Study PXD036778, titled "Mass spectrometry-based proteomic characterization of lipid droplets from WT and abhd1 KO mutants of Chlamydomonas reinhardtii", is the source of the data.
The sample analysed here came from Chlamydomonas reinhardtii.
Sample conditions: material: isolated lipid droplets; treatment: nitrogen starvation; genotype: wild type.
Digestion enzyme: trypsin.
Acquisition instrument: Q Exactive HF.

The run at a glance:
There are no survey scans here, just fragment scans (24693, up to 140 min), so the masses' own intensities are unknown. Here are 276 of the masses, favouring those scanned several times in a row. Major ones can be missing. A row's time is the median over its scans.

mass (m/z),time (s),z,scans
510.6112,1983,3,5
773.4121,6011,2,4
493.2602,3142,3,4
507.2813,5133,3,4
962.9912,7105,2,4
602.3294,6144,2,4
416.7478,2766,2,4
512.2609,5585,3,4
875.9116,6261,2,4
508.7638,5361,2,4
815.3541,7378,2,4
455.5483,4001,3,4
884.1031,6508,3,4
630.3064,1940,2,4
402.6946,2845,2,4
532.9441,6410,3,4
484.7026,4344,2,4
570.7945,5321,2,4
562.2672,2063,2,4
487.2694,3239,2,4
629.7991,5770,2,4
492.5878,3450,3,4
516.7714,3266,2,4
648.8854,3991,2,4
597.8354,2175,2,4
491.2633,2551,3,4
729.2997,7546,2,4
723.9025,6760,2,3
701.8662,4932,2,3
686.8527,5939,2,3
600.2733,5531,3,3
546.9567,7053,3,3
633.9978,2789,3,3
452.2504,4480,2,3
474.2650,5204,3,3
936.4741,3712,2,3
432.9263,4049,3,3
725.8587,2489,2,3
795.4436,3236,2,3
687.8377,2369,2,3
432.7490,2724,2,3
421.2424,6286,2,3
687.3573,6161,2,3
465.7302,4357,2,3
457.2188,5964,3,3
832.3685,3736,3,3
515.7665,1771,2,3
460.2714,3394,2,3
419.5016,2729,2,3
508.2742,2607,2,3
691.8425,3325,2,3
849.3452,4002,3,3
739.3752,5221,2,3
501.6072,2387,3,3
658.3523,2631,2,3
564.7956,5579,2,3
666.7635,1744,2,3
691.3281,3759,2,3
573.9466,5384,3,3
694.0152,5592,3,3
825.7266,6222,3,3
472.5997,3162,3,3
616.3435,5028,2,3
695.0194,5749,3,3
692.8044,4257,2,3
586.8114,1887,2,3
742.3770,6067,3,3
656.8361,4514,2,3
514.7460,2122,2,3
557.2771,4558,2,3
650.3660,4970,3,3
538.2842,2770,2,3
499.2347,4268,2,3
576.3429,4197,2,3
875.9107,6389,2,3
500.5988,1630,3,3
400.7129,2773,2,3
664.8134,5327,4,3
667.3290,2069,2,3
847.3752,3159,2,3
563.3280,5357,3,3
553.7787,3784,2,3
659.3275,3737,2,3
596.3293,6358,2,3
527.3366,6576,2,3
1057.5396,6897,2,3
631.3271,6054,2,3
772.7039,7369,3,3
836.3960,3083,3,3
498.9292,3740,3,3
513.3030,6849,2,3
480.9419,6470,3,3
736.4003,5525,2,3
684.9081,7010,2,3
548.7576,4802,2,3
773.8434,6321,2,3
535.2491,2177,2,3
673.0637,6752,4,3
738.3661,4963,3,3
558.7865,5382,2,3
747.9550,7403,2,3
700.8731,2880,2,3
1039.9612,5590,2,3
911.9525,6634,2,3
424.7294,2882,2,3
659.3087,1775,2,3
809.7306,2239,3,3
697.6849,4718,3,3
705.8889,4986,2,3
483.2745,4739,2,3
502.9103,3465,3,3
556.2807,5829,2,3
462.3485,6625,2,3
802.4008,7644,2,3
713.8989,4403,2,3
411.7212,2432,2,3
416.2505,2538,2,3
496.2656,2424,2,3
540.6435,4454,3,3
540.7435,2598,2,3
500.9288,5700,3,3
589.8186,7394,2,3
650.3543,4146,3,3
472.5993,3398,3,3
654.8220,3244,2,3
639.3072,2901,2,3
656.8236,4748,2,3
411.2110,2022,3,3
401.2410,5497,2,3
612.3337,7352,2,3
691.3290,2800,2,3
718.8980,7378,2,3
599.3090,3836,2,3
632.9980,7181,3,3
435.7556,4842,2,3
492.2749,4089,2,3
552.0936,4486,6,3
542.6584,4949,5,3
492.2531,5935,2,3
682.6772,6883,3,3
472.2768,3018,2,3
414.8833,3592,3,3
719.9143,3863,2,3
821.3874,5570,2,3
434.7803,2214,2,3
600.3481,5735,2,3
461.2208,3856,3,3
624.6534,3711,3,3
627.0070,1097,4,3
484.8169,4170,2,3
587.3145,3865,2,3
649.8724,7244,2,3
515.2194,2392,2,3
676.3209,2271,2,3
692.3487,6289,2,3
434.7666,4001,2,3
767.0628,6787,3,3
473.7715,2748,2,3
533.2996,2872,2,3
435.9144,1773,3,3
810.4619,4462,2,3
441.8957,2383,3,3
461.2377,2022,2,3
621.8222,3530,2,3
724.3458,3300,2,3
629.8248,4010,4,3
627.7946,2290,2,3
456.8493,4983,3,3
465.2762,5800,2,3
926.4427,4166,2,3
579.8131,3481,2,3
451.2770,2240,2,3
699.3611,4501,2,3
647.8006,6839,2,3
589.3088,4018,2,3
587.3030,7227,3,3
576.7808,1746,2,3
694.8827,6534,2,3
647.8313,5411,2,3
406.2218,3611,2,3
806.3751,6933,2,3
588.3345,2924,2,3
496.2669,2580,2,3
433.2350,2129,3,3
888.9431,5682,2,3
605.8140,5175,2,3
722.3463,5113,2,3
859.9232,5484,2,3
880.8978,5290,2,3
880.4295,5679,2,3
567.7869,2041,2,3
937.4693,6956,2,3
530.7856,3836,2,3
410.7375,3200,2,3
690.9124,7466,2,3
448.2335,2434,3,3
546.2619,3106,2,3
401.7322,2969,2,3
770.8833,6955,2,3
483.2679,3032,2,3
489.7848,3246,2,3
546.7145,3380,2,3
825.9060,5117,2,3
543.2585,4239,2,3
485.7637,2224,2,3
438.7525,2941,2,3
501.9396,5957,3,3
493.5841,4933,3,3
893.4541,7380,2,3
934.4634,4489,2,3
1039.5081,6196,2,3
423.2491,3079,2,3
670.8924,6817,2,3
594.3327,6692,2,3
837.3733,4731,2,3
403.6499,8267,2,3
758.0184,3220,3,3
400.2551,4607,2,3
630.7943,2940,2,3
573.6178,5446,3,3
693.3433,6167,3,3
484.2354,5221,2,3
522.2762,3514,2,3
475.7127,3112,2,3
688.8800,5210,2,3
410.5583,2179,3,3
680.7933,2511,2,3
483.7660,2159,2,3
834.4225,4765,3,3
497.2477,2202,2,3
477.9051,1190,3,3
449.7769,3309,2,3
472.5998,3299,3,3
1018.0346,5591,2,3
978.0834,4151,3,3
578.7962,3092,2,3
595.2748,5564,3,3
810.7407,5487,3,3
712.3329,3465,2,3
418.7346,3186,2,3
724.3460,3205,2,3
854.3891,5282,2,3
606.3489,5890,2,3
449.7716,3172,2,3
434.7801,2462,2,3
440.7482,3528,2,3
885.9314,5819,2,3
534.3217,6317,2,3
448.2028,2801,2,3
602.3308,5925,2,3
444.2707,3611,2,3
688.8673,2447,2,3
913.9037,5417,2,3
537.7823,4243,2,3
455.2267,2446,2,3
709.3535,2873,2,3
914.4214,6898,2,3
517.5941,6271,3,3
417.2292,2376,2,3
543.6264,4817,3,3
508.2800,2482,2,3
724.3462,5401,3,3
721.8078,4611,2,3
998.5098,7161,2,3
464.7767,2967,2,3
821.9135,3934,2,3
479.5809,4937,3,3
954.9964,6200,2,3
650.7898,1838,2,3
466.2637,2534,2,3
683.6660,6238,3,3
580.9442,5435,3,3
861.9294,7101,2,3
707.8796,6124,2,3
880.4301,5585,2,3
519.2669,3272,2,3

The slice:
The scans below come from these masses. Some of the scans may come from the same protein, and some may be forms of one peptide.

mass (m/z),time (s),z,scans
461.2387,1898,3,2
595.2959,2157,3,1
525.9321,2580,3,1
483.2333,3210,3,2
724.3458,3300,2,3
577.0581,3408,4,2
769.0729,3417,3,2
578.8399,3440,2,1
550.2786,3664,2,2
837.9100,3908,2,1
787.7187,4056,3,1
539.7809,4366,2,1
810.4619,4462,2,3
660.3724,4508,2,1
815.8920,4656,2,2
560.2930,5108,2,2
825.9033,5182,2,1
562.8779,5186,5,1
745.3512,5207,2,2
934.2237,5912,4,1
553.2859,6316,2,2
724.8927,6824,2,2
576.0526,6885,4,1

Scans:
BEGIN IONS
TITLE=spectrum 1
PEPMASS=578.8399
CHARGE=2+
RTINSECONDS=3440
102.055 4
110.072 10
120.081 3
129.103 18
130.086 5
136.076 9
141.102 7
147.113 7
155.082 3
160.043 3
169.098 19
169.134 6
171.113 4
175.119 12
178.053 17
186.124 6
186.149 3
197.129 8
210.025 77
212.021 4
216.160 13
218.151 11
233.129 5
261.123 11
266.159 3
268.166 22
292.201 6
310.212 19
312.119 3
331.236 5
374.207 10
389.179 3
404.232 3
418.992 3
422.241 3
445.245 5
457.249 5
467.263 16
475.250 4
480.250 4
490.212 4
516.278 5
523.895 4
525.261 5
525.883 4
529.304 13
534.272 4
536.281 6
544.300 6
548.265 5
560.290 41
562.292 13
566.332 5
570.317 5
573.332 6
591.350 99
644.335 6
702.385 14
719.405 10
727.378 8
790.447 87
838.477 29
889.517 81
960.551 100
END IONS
Suggested sequence: VPAVAQPYIAK (prob. 99%)
Source protein: Uncharacterized protein (CHLRE_09g405500v5, A0A2K3DF70)
Assigned peaks:
147.113  y1
218.151  y2
331.236  y3
591.350  y5
719.405  y6
790.447  y7
889.517  y8
960.551  y9
529.304  y10^2
197.129  b2
268.166  b3
566.332  b6
129.103  y1-H2O
130.086  y1-NH3
702.385  y6-NH3
169.134  a2
141.102  int. PA-CO
169.098  int. PA
171.113  int. AV
233.129  int. PY-CO
261.123  int. PY
374.207  int. PYI
445.245  int. PYIA
467.263  int. PAVAQ
136.076  immonium Y

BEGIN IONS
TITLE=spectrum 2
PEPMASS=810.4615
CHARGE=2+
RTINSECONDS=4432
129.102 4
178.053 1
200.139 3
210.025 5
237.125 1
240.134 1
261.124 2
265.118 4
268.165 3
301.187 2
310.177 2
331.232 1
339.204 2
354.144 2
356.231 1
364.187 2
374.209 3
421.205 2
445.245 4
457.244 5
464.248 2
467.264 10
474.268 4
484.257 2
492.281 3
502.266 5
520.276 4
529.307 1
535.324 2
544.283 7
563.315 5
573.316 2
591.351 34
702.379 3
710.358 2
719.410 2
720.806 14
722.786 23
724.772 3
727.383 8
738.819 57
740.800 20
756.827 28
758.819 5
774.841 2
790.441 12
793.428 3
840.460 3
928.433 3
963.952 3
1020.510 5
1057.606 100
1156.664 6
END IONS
Relative to scan 1, the neutral mass is about 463.24 Da heavier. The peaks in common include that scan's y3, y5, y6, y7 and y10^2.
Suggested sequence: AKTYVPAVAQPYIAK (prob. 99%)
Source protein: Uncharacterized protein (CHLRE_09g405500v5, A0A2K3DF70)
Assigned peaks:
331.232  y3
591.351  y5
719.410  y6
790.441  y7
1057.606  y10
529.307  y10^2
1156.664  y11
200.139  b2
301.187  b3
464.248  b4
563.315  b5
129.102  y1-H2O
702.379  y6-NH3
535.324  a5
268.165  int. VPA
339.204  int. PAVA
364.187  int. TYV
374.209  int. PYI
445.245  int. PYIA
467.264  int. PAVAQ
492.281  int. KTYV
502.266  int. QPYI

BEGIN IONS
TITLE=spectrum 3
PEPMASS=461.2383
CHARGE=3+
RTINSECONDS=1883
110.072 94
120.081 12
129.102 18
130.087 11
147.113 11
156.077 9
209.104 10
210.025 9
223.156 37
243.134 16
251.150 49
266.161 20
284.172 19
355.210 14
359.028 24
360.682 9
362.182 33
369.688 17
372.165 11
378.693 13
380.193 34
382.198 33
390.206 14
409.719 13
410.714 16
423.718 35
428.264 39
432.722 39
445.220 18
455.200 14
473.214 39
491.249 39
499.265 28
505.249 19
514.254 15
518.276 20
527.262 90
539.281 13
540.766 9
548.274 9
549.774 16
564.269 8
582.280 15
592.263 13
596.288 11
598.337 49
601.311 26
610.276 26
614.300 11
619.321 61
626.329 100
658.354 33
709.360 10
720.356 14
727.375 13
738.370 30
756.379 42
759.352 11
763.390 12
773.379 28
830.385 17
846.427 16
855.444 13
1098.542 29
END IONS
Suggested sequence: HLEFVHTYAHK (prob. 99%)
Source protein: Uncharacterized protein (CHLRE_09g405500v5, A0A2K3DF70)
Assigned peaks:
147.113  y1
284.172  y2
355.210  y3
518.276  y4
619.321  y5
756.379  y6
378.693  y6^2
855.444  y7
251.150  b2
380.193  b3
527.262  b4
626.329  b5
763.390  b6
382.198  b6^2
432.722  b7^2
514.254  b8^2
1098.542  b9
549.774  b9^2
129.102  y1-H2O
130.087  y1-NH3
266.161  y2-H2O
601.311  y5-H2O
738.370  y6-H2O
369.688  y6-H2O^2
362.182  b3-H2O
846.427  b7-H2O
423.718  b7-H2O^2
505.249  b8-H2O^2
540.766  b9-H2O^2
223.156  a2
499.265  a4
598.337  a5
209.104  int. AH
243.134  int. LE
372.165  int. YAH
473.214  int. HTYA
110.072  immonium H
120.081  immonium F

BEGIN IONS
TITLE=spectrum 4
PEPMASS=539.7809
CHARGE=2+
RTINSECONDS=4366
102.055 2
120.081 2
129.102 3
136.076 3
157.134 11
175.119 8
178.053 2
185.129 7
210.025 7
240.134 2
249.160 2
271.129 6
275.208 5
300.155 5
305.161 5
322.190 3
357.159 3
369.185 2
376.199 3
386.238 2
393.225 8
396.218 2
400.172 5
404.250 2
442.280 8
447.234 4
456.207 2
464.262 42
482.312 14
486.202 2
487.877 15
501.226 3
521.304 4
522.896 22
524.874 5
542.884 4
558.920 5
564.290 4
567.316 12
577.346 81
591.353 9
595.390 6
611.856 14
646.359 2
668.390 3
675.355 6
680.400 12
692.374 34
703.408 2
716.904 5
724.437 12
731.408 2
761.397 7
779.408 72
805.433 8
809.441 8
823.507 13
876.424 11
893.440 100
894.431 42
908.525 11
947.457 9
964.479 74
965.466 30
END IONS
Suggested sequence: LADSN[+0.9840]IAAFR (prob. 99%)
Source protein: Uncharacterized protein (CHLRE_09g405500v5, A0A2K3DF70)
Assigned peaks:
175.119  y1
322.190  y2
393.225  y3
464.262  y4
577.346  y5
692.374  y6
779.408  y7
894.431  y8
965.466  y9
185.129  b2
300.155  b3
305.161  y2-NH3
376.199  y3-NH3
447.234  y4-NH3
761.397  y7-H2O
876.424  y8-H2O
947.457  y9-H2O
157.134  a2
120.081  immonium F

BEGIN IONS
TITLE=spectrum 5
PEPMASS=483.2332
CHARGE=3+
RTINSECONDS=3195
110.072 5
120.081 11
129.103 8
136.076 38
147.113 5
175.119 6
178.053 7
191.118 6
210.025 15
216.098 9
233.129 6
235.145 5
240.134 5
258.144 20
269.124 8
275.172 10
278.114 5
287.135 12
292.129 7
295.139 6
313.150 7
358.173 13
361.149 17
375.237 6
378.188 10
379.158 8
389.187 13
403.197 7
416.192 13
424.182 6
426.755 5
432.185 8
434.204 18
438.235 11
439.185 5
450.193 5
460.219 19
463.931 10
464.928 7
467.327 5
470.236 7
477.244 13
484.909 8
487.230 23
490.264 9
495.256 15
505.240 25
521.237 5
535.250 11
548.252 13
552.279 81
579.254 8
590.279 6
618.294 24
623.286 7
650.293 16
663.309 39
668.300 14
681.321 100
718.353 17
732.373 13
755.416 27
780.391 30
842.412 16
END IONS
Suggested sequence: FASGAAYVEGGYQK (prob. 99%)
Source protein: Uncharacterized protein (CHLRE_09g405500v5, A0A2K3DF70)
Assigned peaks:
147.113  y1
275.172  y2
438.235  y3
495.256  y4
552.279  y5
681.321  y6
780.391  y7
434.204  b5
505.240  b6
668.300  b7
129.103  y1-H2O
258.144  y2-NH3
477.244  y4-H2O
535.250  y5-NH3
663.309  y6-H2O
416.192  b5-H2O
487.230  b6-H2O
650.293  b7-H2O
191.118  a2
216.098  int. ASG
278.114  int. GGY
287.135  int. ASGA
292.129  int. YQ
120.081  immonium F
136.076  immonium Y
Another precursor seems to contribute: VAERFDIASPSHQDSLR, 4+, precursor 482.75. Ions: y1 175.119, y3 375.237, y4 490.264, b6 718.353, y7 842.412

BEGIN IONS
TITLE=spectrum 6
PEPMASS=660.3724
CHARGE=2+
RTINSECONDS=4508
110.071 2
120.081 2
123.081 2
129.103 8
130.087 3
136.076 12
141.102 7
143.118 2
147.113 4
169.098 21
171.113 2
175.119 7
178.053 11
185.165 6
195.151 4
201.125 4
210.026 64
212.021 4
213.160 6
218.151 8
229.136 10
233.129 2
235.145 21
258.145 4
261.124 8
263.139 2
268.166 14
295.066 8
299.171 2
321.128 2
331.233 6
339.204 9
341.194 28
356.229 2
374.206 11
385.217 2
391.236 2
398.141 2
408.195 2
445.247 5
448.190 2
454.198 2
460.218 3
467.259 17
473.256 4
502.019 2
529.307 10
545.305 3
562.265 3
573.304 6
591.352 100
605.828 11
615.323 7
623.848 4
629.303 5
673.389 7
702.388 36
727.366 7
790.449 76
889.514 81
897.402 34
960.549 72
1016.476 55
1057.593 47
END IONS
Compared with scan 1, this peptide measures about 163.07 Da heavier. The peaks in common include scan 1's y1, y2, y3, y5, y7, y8, y9 and y10^2.
Suggested sequence: YVPAVAQPYIAK (prob. 99%)
Source protein: Uncharacterized protein (CHLRE_09g405500v5, A0A2K3DF70)
Assigned peaks:
147.113  y1
218.151  y2
331.233  y3
591.352  y5
790.449  y7
889.514  y8
960.549  y9
1057.593  y10
529.307  y10^2
263.139  b2
129.103  y1-H2O
130.087  y1-NH3
201.125  y2-NH3
702.388  y6-NH3
235.145  a2
141.102  int. PA-CO
143.118  int. AV-CO
169.098  int. PA
171.113  int. AV
233.129  int. PY-CO
261.124  int. PY
268.166  int. VPA
299.171  int. VAQ
339.204  int. PAVA
374.206  int. PYI
445.247  int. PYIA
460.218  int. AQPY
467.259  int. PAVAQ
136.076  immonium Y

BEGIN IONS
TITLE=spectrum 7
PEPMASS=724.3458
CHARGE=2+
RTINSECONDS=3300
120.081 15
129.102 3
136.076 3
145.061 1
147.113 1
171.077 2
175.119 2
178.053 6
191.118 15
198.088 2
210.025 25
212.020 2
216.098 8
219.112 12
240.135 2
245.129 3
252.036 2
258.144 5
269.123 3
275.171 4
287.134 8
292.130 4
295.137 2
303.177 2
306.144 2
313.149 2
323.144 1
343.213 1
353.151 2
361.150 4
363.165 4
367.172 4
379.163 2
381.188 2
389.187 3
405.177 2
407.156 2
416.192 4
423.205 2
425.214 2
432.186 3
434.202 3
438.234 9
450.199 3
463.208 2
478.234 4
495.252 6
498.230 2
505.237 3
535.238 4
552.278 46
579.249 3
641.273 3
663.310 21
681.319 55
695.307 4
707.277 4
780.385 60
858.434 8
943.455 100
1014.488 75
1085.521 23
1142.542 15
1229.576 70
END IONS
The same neutral mass as scan 5, in a different charge state, but 2 min later. Recurring here: scan 5's b6, y1, y2, y3, y4, y5, y6 and y7.
Suggested sequence: FASGAAYVEGGYQK (prob. 99%)
Source protein: Uncharacterized protein (CHLRE_09g405500v5, A0A2K3DF70)
Assigned peaks:
147.113  y1
275.171  y2
438.234  y3
495.252  y4
552.278  y5
681.319  y6
780.385  y7
943.455  y8
1014.488  y9
1085.521  y10
1142.542  y11
1229.576  y12
219.112  b2
306.144  b3
363.165  b4
434.202  b5
505.237  b6
129.102  y1-H2O
258.144  y2-NH3
478.234  y4-NH3
663.310  y6-H2O
416.192  b5-H2O
191.118  a2
145.061  int. SG
198.088  int. ASG-H2O
216.098  int. ASG
287.134  int. ASGA
292.130  int. YQ
407.156  int. EGGY
120.081  immonium F
136.076  immonium Y

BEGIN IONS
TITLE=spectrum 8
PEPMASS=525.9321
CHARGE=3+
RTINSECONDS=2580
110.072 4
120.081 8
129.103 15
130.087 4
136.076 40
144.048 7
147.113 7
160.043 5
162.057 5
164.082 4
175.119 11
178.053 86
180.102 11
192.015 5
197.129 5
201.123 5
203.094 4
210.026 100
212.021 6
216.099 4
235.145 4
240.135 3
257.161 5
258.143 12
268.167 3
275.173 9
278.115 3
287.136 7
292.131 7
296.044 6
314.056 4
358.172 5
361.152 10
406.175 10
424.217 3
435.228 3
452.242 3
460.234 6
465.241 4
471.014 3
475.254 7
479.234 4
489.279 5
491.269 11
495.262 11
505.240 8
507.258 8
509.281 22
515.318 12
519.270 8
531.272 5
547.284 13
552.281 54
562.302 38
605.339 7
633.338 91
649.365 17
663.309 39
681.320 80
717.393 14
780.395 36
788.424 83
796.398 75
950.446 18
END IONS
Against scan 5, this peptide measures about 128.10 Da heavier. Recurring here: scan 5's y1, y2, y4, y5, y6 and y7. Shifted by that mass: that scan's b5 to 562.302 (b6 here), b6 to 633.338 (b7 here), b7 to 796.398 (b8 here).
Suggested sequence: KFASGAAYVEGGYQK (prob. 99%)
Source protein: Uncharacterized protein (CHLRE_09g405500v5, A0A2K3DF70)
Assigned peaks:
147.113  y1
275.173  y2
495.262  y4
552.281  y5
681.320  y6
780.395  y7
491.269  b5
562.302  b6
633.338  b7
796.398  b8
129.103  y1-H2O
130.087  y1-NH3
257.161  y2-H2O
258.143  y2-NH3
663.309  y6-H2O
216.099  int. ASG
278.115  int. GGY
287.136  int. ASGA
292.131  int. YQ
406.175  int. GGYQ
120.081  immonium F
136.076  immonium Y

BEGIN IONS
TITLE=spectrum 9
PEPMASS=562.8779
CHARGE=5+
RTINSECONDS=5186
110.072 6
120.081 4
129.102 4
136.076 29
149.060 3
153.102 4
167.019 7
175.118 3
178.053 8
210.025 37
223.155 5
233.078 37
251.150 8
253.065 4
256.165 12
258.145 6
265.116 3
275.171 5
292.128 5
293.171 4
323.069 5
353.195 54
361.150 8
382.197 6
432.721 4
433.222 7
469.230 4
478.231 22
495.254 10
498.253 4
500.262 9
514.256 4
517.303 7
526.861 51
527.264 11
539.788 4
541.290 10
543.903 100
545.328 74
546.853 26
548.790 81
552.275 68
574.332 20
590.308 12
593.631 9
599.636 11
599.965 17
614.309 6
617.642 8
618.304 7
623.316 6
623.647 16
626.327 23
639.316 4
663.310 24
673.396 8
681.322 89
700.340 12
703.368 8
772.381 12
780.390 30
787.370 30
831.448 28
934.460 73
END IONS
Against scan 8, the neutral mass is about 1234.58 Da heavier. Shared peaks include that scan's y2, y4, y5, y6 and y7.
Suggested sequence: HLEFVHTYAHKFASGAAYVEGGYQK (prob. 99%)
Source protein: Uncharacterized protein (CHLRE_09g405500v5, A0A2K3DF70)
Assigned peaks:
275.171  y2
495.254  y4
552.275  y5
681.322  y6
780.390  y7
251.150  b2
527.264  b4
626.327  b5
382.197  b6^2
432.721  b7^2
514.256  b8^2
618.304  b10^2
599.636  b16^3
934.460  b17^2
623.316  b17^3
129.102  y1-H2O
258.145  y2-NH3
478.231  y4-NH3
663.310  y6-H2O
223.155  a2
500.262  int. YAHK
110.072  immonium H
120.081  immonium F
136.076  immonium Y
599.965  b16^3 M+1

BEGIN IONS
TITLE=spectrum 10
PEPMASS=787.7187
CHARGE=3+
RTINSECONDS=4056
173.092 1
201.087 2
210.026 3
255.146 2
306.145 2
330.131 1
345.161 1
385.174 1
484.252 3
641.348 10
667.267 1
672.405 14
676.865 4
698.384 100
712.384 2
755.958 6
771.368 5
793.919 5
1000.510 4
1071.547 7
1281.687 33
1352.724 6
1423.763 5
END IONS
Suggested sequence: AEETC[+57.0215]LAYAAPLATKATDHAEK (prob. 90%)
Source protein: Uncharacterized protein (CHLRE_09g405500v5, A0A2K3DF70)
Assigned peaks:
484.252  y4
771.368  y7
1000.510  y9
1071.547  y10
1281.687  y12
641.348  y12^2
1352.724  y13
676.865  y13^2
1423.763  y14
712.384  y14^2
793.919  y15^2
201.087  b2
330.131  b3
173.092  a2
306.145  int. AYA
345.161  int. C[+57.0215]LA

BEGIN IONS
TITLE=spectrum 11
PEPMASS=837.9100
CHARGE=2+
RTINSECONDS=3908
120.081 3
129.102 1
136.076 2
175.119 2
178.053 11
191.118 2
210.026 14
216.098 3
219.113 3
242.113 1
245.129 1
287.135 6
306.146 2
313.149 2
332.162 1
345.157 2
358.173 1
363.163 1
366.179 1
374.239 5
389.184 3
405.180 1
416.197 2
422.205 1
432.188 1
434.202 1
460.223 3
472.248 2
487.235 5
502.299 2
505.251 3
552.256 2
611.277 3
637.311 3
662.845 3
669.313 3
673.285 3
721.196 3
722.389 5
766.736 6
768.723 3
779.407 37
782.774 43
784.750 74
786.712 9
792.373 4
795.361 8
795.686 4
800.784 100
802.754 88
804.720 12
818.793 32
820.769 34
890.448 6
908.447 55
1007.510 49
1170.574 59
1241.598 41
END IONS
Relative to scan 5, the neutral mass is about 227.13 Da heavier. Recurring here: that scan's b5 and b6. Moved by the same mass: scan 5's y1 to 374.239 (y3 here), y2 to 502.299 (y4 here), y4 to 722.389 (y6 here), y5 to 779.407 (y7 here), y6 to 908.447 (y8 here).
Suggested sequence: FASGAAYVEGGYQK[+27.9949]AK (prob. 90%)
Source protein: Uncharacterized protein (CHLRE_09g405500v5, A0A2K3DF70)
Assigned peaks:
374.239  y3
502.299  y4
722.389  y6
779.407  y7
908.447  y8
1007.510  y9
1170.574  y10
1241.598  y11
219.113  b2
306.146  b3
363.163  b4
434.202  b5
505.251  b6
129.102  y1-H2O
890.448  y8-H2O
345.157  b4-H2O
416.197  b5-H2O
487.235  b6-H2O
191.118  a2
216.098  int. ASG
287.135  int. ASGA
120.081  immonium F
136.076  immonium Y

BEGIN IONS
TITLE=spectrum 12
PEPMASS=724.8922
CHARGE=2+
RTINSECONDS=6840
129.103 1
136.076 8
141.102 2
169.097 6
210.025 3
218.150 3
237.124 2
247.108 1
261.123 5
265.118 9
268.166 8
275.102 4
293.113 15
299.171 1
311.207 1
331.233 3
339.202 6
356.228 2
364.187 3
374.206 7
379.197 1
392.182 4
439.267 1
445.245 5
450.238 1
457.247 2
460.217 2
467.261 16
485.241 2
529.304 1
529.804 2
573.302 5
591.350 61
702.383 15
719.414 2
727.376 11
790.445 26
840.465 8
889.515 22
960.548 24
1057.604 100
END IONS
Relative to scan 6, this peptide measures about 129.04 Da heavier. The peaks in common include that scan's y2, y3, y5, y7, y8, y9, y10 and y10^2. Moved by the same mass: that scan's b2 to 392.182 (b3 here).
Suggested sequence: [+27.9949]-TYVPAVAQPYIAK (prob. 75%); alternatively T[+27.9949]YVPAVAQPYIAK (prob. 10%)
Source protein: Uncharacterized protein (CHLRE_09g405500v5, A0A2K3DF70)
Assigned peaks for the leading candidate:
218.150  y2
331.233  y3
591.350  y5
719.414  y6
790.445  y7
889.515  y8
960.548  y9
1057.604  y10
529.304  y10^2
293.113  b2
392.182  b3
129.103  y1-H2O
702.383  y6-NH3
275.102  b2-H2O
265.118  a2
364.187  a3
141.102  int. PA-CO
169.097  int. PA
261.123  int. PY
268.166  int. VPA
299.171  int. VAQ
339.202  int. PAVA
374.206  int. PYI
445.245  int. PYIA
460.217  int. AQPY
467.261  int. PAVAQ
136.076  immonium Y

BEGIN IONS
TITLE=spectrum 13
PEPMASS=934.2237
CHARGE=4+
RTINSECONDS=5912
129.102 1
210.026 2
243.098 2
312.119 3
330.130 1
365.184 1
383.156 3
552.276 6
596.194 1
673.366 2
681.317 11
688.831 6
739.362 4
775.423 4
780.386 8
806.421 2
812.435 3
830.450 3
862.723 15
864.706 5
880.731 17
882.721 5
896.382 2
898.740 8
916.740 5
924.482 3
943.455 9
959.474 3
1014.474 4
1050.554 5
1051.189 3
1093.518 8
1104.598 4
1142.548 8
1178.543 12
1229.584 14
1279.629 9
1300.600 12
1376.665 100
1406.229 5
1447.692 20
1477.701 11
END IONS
Compared with scan 9, this peptide measures about 923.51 Da heavier. Shared peaks include scan 9's y5, y6 and y7.
Suggested sequence: [+42.0106]-AESAGKPLKHLEFVHTYAHKFASGAAYVEGGYQK (prob. 90%)
Source protein: Uncharacterized protein (CHLRE_09g405500v5, A0A2K3DF70)
Assigned peaks:
552.276  y5
681.317  y6
780.386  y7
943.455  y8
1014.474  y9
1142.548  y11
1229.584  y12
1300.600  y13
1447.692  y14
243.098  b2
330.130  b3
775.423  b14^2
129.102  y1-H2O
312.119  b3-H2O
383.156  b4-H2O

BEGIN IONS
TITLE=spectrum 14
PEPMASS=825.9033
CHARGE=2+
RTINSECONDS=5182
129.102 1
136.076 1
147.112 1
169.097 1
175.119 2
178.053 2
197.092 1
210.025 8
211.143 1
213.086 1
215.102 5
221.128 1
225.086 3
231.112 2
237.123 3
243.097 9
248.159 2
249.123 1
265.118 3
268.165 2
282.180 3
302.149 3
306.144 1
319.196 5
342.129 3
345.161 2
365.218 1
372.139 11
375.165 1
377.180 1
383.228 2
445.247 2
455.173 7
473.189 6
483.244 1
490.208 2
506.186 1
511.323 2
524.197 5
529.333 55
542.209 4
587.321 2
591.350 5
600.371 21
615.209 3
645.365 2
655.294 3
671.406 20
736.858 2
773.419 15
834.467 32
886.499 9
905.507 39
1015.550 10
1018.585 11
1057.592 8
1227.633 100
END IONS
Suggested sequence: [+42.0106]-AEETC[+57.0215]LAYAAPLATK (prob. 90%)
Source protein: Uncharacterized protein (CHLRE_09g405500v5, A0A2K3DF70)
Assigned peaks:
147.112  y1
248.159  y2
319.196  y3
529.333  y5
600.371  y6
671.406  y7
834.467  y8
905.507  y9
1018.585  y10
243.097  b2
372.139  b3
473.189  b4
129.102  y1-H2O
511.323  y5-H2O
225.086  b2-H2O
455.173  b4-H2O
615.209  b5-H2O
215.102  a2
169.097  int. AP
211.143  int. PL
282.180  int. APL
306.144  int. AYA
345.161  int. C[+57.0215]LA
375.165  int. TC[+57.0215]L
377.180  int. AYAA
383.228  int. PLAT
136.076  immonium Y

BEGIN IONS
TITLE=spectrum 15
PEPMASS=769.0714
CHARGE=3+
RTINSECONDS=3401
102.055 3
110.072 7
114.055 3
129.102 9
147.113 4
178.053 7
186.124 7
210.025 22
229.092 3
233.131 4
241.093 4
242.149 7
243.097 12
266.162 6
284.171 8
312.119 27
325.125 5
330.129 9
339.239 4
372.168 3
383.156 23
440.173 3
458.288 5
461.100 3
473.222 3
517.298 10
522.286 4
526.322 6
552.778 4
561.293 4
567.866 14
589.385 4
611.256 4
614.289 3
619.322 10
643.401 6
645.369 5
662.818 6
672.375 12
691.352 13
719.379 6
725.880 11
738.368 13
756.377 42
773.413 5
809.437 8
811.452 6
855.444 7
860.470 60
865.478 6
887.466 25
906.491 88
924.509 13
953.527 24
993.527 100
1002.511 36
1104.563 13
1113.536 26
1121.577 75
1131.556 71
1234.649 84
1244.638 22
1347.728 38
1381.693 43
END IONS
Relative to scan 3, this peptide measures about 923.50 Da heavier. Shared peaks include that scan's y1, y2, y5, y6 and y7.
Suggested sequence: [+42.0106]-AESAGKPLKHLEFVHTYAHK (prob. 99%)
Source protein: Uncharacterized protein (CHLRE_09g405500v5, A0A2K3DF70)
Assigned peaks:
147.113  y1
284.171  y2
619.322  y5
756.377  y6
855.444  y7
1002.511  y8
1131.556  y9
1244.638  y10
1381.693  y11
691.352  y11^2
860.470  y14^2
114.055  b1
243.097  b2
330.129  b3
924.509  b9
725.880  b13^2
129.102  y1-H2O
266.162  y2-H2O
738.368  y6-H2O
1113.536  y9-H2O
312.119  b3-H2O
383.156  b4-H2O
440.173  b5-H2O
522.286  b10-H2O^2
186.124  int. GK
339.239  int. KPL
372.168  int. YAH
102.055  immonium E
110.072  immonium H

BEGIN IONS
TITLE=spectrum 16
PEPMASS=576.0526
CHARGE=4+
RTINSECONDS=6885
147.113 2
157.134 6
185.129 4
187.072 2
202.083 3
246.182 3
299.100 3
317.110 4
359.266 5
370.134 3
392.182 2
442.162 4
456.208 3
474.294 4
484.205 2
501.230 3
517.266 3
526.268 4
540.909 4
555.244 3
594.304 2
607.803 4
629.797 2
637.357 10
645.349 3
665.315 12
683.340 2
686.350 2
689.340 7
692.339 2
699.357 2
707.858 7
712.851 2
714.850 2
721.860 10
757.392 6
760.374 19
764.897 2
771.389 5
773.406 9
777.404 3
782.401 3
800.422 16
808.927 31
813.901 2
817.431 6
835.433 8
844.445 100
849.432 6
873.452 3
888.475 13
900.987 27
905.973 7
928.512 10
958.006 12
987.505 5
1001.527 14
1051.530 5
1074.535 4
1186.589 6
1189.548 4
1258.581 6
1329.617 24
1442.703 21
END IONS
Suggested sequence: LADSNIAAFRGAADKYYDLVK (prob. 99%)
Source protein: Uncharacterized protein (CHLRE_09g405500v5, A0A2K3DF70)
Assigned peaks:
147.113  y1
246.182  y2
359.266  y3
474.294  y4
637.357  y5
800.422  y6
928.512  y7
773.406  y13^2
808.927  y14^2
844.445  y15^2
900.987  y16^2
958.006  y17^2
1001.527  y18^2
185.129  b2
501.230  b5
764.897  y13-NH3^2
835.433  y15-H2O^2
484.205  b5-NH3
157.134  a2
187.072  int. AD
202.083  int. SN
299.100  int. DSN-H2O
317.110  int. DSN
392.182  int. YDL
442.162  int. YYD
555.244  int. YYDL

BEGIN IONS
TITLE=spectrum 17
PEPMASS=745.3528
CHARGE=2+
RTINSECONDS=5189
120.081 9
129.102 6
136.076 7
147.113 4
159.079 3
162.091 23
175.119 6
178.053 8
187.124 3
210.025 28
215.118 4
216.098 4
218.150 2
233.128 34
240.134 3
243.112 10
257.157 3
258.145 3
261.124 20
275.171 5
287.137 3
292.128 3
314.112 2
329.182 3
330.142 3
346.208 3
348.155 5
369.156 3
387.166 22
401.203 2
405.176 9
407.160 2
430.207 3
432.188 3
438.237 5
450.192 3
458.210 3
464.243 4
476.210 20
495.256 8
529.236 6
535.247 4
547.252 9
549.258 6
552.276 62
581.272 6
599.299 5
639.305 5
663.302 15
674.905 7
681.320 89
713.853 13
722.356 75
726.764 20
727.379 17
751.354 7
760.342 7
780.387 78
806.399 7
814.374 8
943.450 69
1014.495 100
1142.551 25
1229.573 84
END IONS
Against scan 5, the neutral mass is about 42.01 Da heavier. The peaks in common include that scan's y1, y2, y3, y4, y5, y6 and y7. Shifted by that mass: scan 5's b5 to 476.210, b6 to 547.252.
Suggested sequence: [+42.0106]-FASGAAYVEGGYQK (prob. 75%)
Source protein: Uncharacterized protein (CHLRE_09g405500v5, A0A2K3DF70), if the peptide is right
Assigned peaks:
147.113  y1
275.171  y2
438.237  y3
495.256  y4
552.276  y5
681.320  y6
780.387  y7
943.450  y8
1014.495  y9
1142.551  y11
1229.573  y12
261.124  b2
348.155  b3
405.176  b4
476.210  b5
547.252  b6
129.102  y1-H2O
258.145  y2-NH3
535.247  y5-NH3
663.302  y6-H2O
243.112  b2-H2O
330.142  b3-H2O
387.166  b4-H2O
529.236  b6-H2O
162.091  a1
233.128  a2
216.098  int. ASG
287.137  int. ASGA
292.128  int. YQ
120.081  immonium F
136.076  immonium Y

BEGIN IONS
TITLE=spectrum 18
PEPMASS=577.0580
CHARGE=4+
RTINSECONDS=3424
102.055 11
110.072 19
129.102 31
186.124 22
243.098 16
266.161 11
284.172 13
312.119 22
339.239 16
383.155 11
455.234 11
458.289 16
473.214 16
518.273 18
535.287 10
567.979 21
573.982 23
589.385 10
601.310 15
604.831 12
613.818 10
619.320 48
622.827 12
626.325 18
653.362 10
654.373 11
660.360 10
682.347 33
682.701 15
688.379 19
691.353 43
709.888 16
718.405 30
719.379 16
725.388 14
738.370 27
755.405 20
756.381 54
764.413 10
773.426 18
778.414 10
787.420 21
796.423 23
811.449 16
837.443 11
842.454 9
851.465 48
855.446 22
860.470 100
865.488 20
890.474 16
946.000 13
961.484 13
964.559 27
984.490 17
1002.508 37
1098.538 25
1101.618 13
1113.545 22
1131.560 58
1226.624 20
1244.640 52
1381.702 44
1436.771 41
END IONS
Same neutral mass as scan 15, at another charge and at about the same time. Recurring here: scan 15's y6, y7, y8, y9, y10, y11, y11^2 and y14^2.
Suggested sequence: [+42.0106]-AESAGKPLKHLEFVHTYAHK (prob. 99%)
Source protein: Uncharacterized protein (CHLRE_09g405500v5, A0A2K3DF70)
Assigned peaks:
284.172  y2
518.273  y4
619.320  y5
756.381  y6
855.446  y7
1002.508  y8
1131.560  y9
1244.640  y10
622.827  y10^2
1381.702  y11
691.353  y11^2
755.405  y12^2
860.470  y14^2
573.982  y14^3
688.379  y18^3
243.098  b2
796.423  b8
129.102  y1-H2O
266.161  y2-H2O
601.310  y5-H2O
738.370  y6-H2O
837.443  y7-H2O
1113.545  y9-H2O
1226.624  y10-H2O
613.818  y10-H2O^2
682.347  y11-H2O^2
851.465  y14-H2O^2
312.119  b3-H2O
383.155  b4-H2O
778.414  b8-H2O
186.124  int. GK
339.239  int. KPL
473.214  int. HTYA
589.385  int. PLKHL
102.055  immonium E
110.072  immonium H

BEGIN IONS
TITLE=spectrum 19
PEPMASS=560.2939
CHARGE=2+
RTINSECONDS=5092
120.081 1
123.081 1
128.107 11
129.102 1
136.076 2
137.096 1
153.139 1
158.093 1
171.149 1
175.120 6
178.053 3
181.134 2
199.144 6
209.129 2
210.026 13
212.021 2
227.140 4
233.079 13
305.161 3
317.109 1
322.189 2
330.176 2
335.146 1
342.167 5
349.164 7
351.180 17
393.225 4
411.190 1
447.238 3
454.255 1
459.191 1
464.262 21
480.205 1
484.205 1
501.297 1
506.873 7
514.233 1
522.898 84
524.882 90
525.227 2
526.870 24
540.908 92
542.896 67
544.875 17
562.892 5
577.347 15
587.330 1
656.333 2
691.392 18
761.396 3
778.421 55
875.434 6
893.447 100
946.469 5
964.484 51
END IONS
Against scan 4, the neutral mass is about 41.03 Da heavier. The peaks in common include that scan's y1, y2, y3, y4 and y5.
Suggested sequence: [+42.0106]-LADSNIAAFR (prob. 90%)
Source protein: Uncharacterized protein (CHLRE_09g405500v5, A0A2K3DF70)
Assigned peaks:
175.120  y1
322.189  y2
393.225  y3
464.262  y4
577.347  y5
691.392  y6
778.421  y7
893.447  y8
964.484  y9
227.140  b2
342.167  b3
656.333  b6
158.093  y1-NH3
305.161  y2-NH3
447.238  y4-NH3
761.396  y7-NH3
875.434  y8-H2O
946.469  y9-H2O
209.129  b2-H2O
411.190  b4-H2O
525.227  b5-H2O
128.107  a1
199.144  a2
317.109  int. DSN
120.081  immonium F

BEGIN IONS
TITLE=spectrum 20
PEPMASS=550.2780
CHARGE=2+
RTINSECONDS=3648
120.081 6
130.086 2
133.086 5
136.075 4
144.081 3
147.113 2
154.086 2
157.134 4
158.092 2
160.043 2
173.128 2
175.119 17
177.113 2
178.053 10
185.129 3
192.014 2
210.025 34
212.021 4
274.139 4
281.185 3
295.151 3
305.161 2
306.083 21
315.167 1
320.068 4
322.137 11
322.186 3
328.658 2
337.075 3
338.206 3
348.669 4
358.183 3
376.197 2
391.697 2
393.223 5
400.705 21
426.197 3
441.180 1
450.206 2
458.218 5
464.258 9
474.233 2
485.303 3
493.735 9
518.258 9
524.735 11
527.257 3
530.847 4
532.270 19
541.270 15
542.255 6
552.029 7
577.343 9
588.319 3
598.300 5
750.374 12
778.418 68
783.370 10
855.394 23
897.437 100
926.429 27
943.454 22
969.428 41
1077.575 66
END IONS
Compared with scan 19, this peptide measures about 20.03 Da lighter. Shared peaks include that scan's y1, y2, y3, y4, y5 and y7. Moved by the same mass: scan 19's b3 to 322.137.
Suggested sequence: LADSNIAAFR + a sodium ion in place of a proton (+21.982 Da) (site open) (prob. 90%)
Source protein: Uncharacterized protein (CHLRE_09g405500v5, A0A2K3DF70)
Assigned peaks:
175.119  y1
322.186  y2
393.223  y3
464.258  y4
577.343  y5
778.418  y7
458.218  y8^2
493.735  y9^2
185.129  b2
322.137  b3
158.092  y1-NH3
305.161  y2-NH3
376.197  y3-NH3
969.428  y9-NH3
157.134  a2
541.270  prec-H2O^2
315.167  int. SNI
120.081  immonium F

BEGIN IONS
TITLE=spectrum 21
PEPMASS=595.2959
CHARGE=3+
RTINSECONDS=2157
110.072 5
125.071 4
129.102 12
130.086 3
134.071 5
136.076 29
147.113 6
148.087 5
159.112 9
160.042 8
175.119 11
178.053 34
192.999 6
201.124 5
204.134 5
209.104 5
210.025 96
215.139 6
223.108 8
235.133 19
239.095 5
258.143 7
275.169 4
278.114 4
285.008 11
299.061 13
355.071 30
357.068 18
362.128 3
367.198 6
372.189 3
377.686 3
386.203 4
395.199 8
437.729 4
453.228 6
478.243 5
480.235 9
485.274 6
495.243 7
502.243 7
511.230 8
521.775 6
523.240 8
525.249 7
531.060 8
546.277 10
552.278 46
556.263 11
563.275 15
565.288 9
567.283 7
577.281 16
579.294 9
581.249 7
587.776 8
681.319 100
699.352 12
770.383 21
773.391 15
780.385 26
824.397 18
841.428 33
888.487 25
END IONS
Relative to scan 8, this peptide measures about 208.09 Da heavier. The peaks in common include that scan's y1, y2, y5, y6 and y7. Shifted by that mass: that scan's b5 to 699.352 (b7 here), b6 to 770.383 (b8 here), b7 to 841.428 (b9 here).
Suggested sequence: AHKFASGAAYVEGGYQK (prob. 99%)
Source protein: Uncharacterized protein (CHLRE_09g405500v5, A0A2K3DF70)
Assigned peaks:
147.113  y1
275.169  y2
552.278  y5
681.319  y6
780.385  y7
209.104  b2
699.352  b7
770.383  b8
841.428  b9
129.102  y1-H2O
130.086  y1-NH3
258.143  y2-NH3
824.397  b9-NH3
278.114  int. GGY
110.072  immonium H
136.076  immonium Y

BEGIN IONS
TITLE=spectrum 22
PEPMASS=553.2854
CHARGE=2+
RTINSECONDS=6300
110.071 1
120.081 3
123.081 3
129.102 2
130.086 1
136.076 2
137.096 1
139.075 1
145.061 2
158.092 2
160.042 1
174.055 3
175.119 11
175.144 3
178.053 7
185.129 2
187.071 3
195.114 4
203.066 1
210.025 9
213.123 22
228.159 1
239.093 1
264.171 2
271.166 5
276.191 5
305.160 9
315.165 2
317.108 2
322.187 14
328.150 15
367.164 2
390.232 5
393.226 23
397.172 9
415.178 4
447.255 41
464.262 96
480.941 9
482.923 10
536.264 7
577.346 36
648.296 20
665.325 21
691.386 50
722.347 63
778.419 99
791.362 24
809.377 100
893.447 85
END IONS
Compared with scan 20, the neutral mass is about 6.01 Da heavier. Shared peaks include that scan's y1, y2, y3, y4, y5 and y7. Shifted by that mass: scan 20's b3 to 328.150.
Suggested sequence: [+27.9949]-LADSNIAAFR (prob. 90%)
Source protein: Uncharacterized protein (CHLRE_09g405500v5, A0A2K3DF70)
Assigned peaks:
175.119  y1
322.187  y2
393.226  y3
464.262  y4
577.346  y5
691.386  y6
778.419  y7
893.447  y8
213.123  b2
328.150  b3
415.178  b4
158.092  y1-NH3
305.160  y2-NH3
195.114  b2-H2O
397.172  b4-H2O
185.129  a2
187.071  int. AD
203.066  int. DS
315.165  int. SNI
317.108  int. DSN
120.081  immonium F

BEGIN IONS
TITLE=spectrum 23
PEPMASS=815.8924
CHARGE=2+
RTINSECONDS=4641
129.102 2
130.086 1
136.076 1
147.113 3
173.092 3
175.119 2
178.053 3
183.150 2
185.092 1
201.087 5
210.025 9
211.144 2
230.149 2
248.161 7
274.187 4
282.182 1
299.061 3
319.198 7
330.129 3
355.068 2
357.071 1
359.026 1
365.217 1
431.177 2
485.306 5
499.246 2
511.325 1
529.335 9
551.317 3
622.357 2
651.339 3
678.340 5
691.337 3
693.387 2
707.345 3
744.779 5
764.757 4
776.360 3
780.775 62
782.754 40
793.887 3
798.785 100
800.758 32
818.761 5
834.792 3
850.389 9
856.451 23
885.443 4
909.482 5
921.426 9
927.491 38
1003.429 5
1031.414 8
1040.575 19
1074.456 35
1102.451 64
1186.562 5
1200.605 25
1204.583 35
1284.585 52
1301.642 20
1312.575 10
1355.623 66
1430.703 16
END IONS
Suggested sequence: no peptide assigned

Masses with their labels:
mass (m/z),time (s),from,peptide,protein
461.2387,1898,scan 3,HLEFVHTYAHK,Uncharacterized protein (A0A2K3DF70)
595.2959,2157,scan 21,AHKFASGAAYVEGGYQK,Uncharacterized protein (A0A2K3DF70)
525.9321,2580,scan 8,KFASGAAYVEGGYQK,Uncharacterized protein (A0A2K3DF70)
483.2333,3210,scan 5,FASGAAYVEGGYQK,Uncharacterized protein (A0A2K3DF70)
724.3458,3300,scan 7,FASGAAYVEGGYQK,Uncharacterized protein (A0A2K3DF70)
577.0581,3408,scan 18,[+42.0106]-AESAGKPLKHLEFVHTYAHK,Uncharacterized protein (A0A2K3DF70)
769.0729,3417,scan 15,[+42.0106]-AESAGKPLKHLEFVHTYAHK,Uncharacterized protein (A0A2K3DF70)
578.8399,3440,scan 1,VPAVAQPYIAK,Uncharacterized protein (A0A2K3DF70)
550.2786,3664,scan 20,LADSNIAAFR + a sodium ion in place of a proton (+21.982 Da) (site open),Uncharacterized protein (A0A2K3DF70)
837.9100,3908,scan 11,FASGAAYVEGGYQK[+27.9949]AK,Uncharacterized protein (A0A2K3DF70)
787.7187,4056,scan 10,AEETC[+57.0215]LAYAAPLATKATDHAEK,Uncharacterized protein (A0A2K3DF70)
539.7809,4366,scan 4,LADSN[+0.9840]IAAFR,Uncharacterized protein (A0A2K3DF70)
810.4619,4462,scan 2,AKTYVPAVAQPYIAK,Uncharacterized protein (A0A2K3DF70)
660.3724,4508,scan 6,YVPAVAQPYIAK,Uncharacterized protein (A0A2K3DF70)
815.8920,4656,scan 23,no label,-
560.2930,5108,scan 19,[+42.0106]-LADSNIAAFR,Uncharacterized protein (A0A2K3DF70)
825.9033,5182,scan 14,[+42.0106]-AEETC[+57.0215]LAYAAPLATK,Uncharacterized protein (A0A2K3DF70)
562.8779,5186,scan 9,HLEFVHTYAHKFASGAAYVEGGYQK,Uncharacterized protein (A0A2K3DF70)
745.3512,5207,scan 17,[+42.0106]-FASGAAYVEGGYQK (uncertain),"Uncharacterized protein (A0A2K3DF70), if the peptide is right"
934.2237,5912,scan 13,[+42.0106]-AESAGKPLKHLEFVHTYAHKFASGAAYVEGGYQK,Uncharacterized protein (A0A2K3DF70)
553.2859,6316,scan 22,[+27.9949]-LADSNIAAFR,Uncharacterized protein (A0A2K3DF70)
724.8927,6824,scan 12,[+27.9949]-TYVPAVAQPYIAK (site uncertain),Uncharacterized protein (A0A2K3DF70)
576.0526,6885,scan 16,LADSNIAAFRGAADKYYDLVK,Uncharacterized protein (A0A2K3DF70)

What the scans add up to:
- Scans 1, 2, 3, 4, 5, 6, 7, 8, 9, 10, 11, 12, 13, 14, 15, 16, 18, 19, 20, 21 and 22: 16 peptides of Uncharacterized protein (CHLRE_09g405500v5, A0A2K3DF70). These scans cover residues 2-72 and 98-118 of its 255 residues. Scan 17 may belong here too.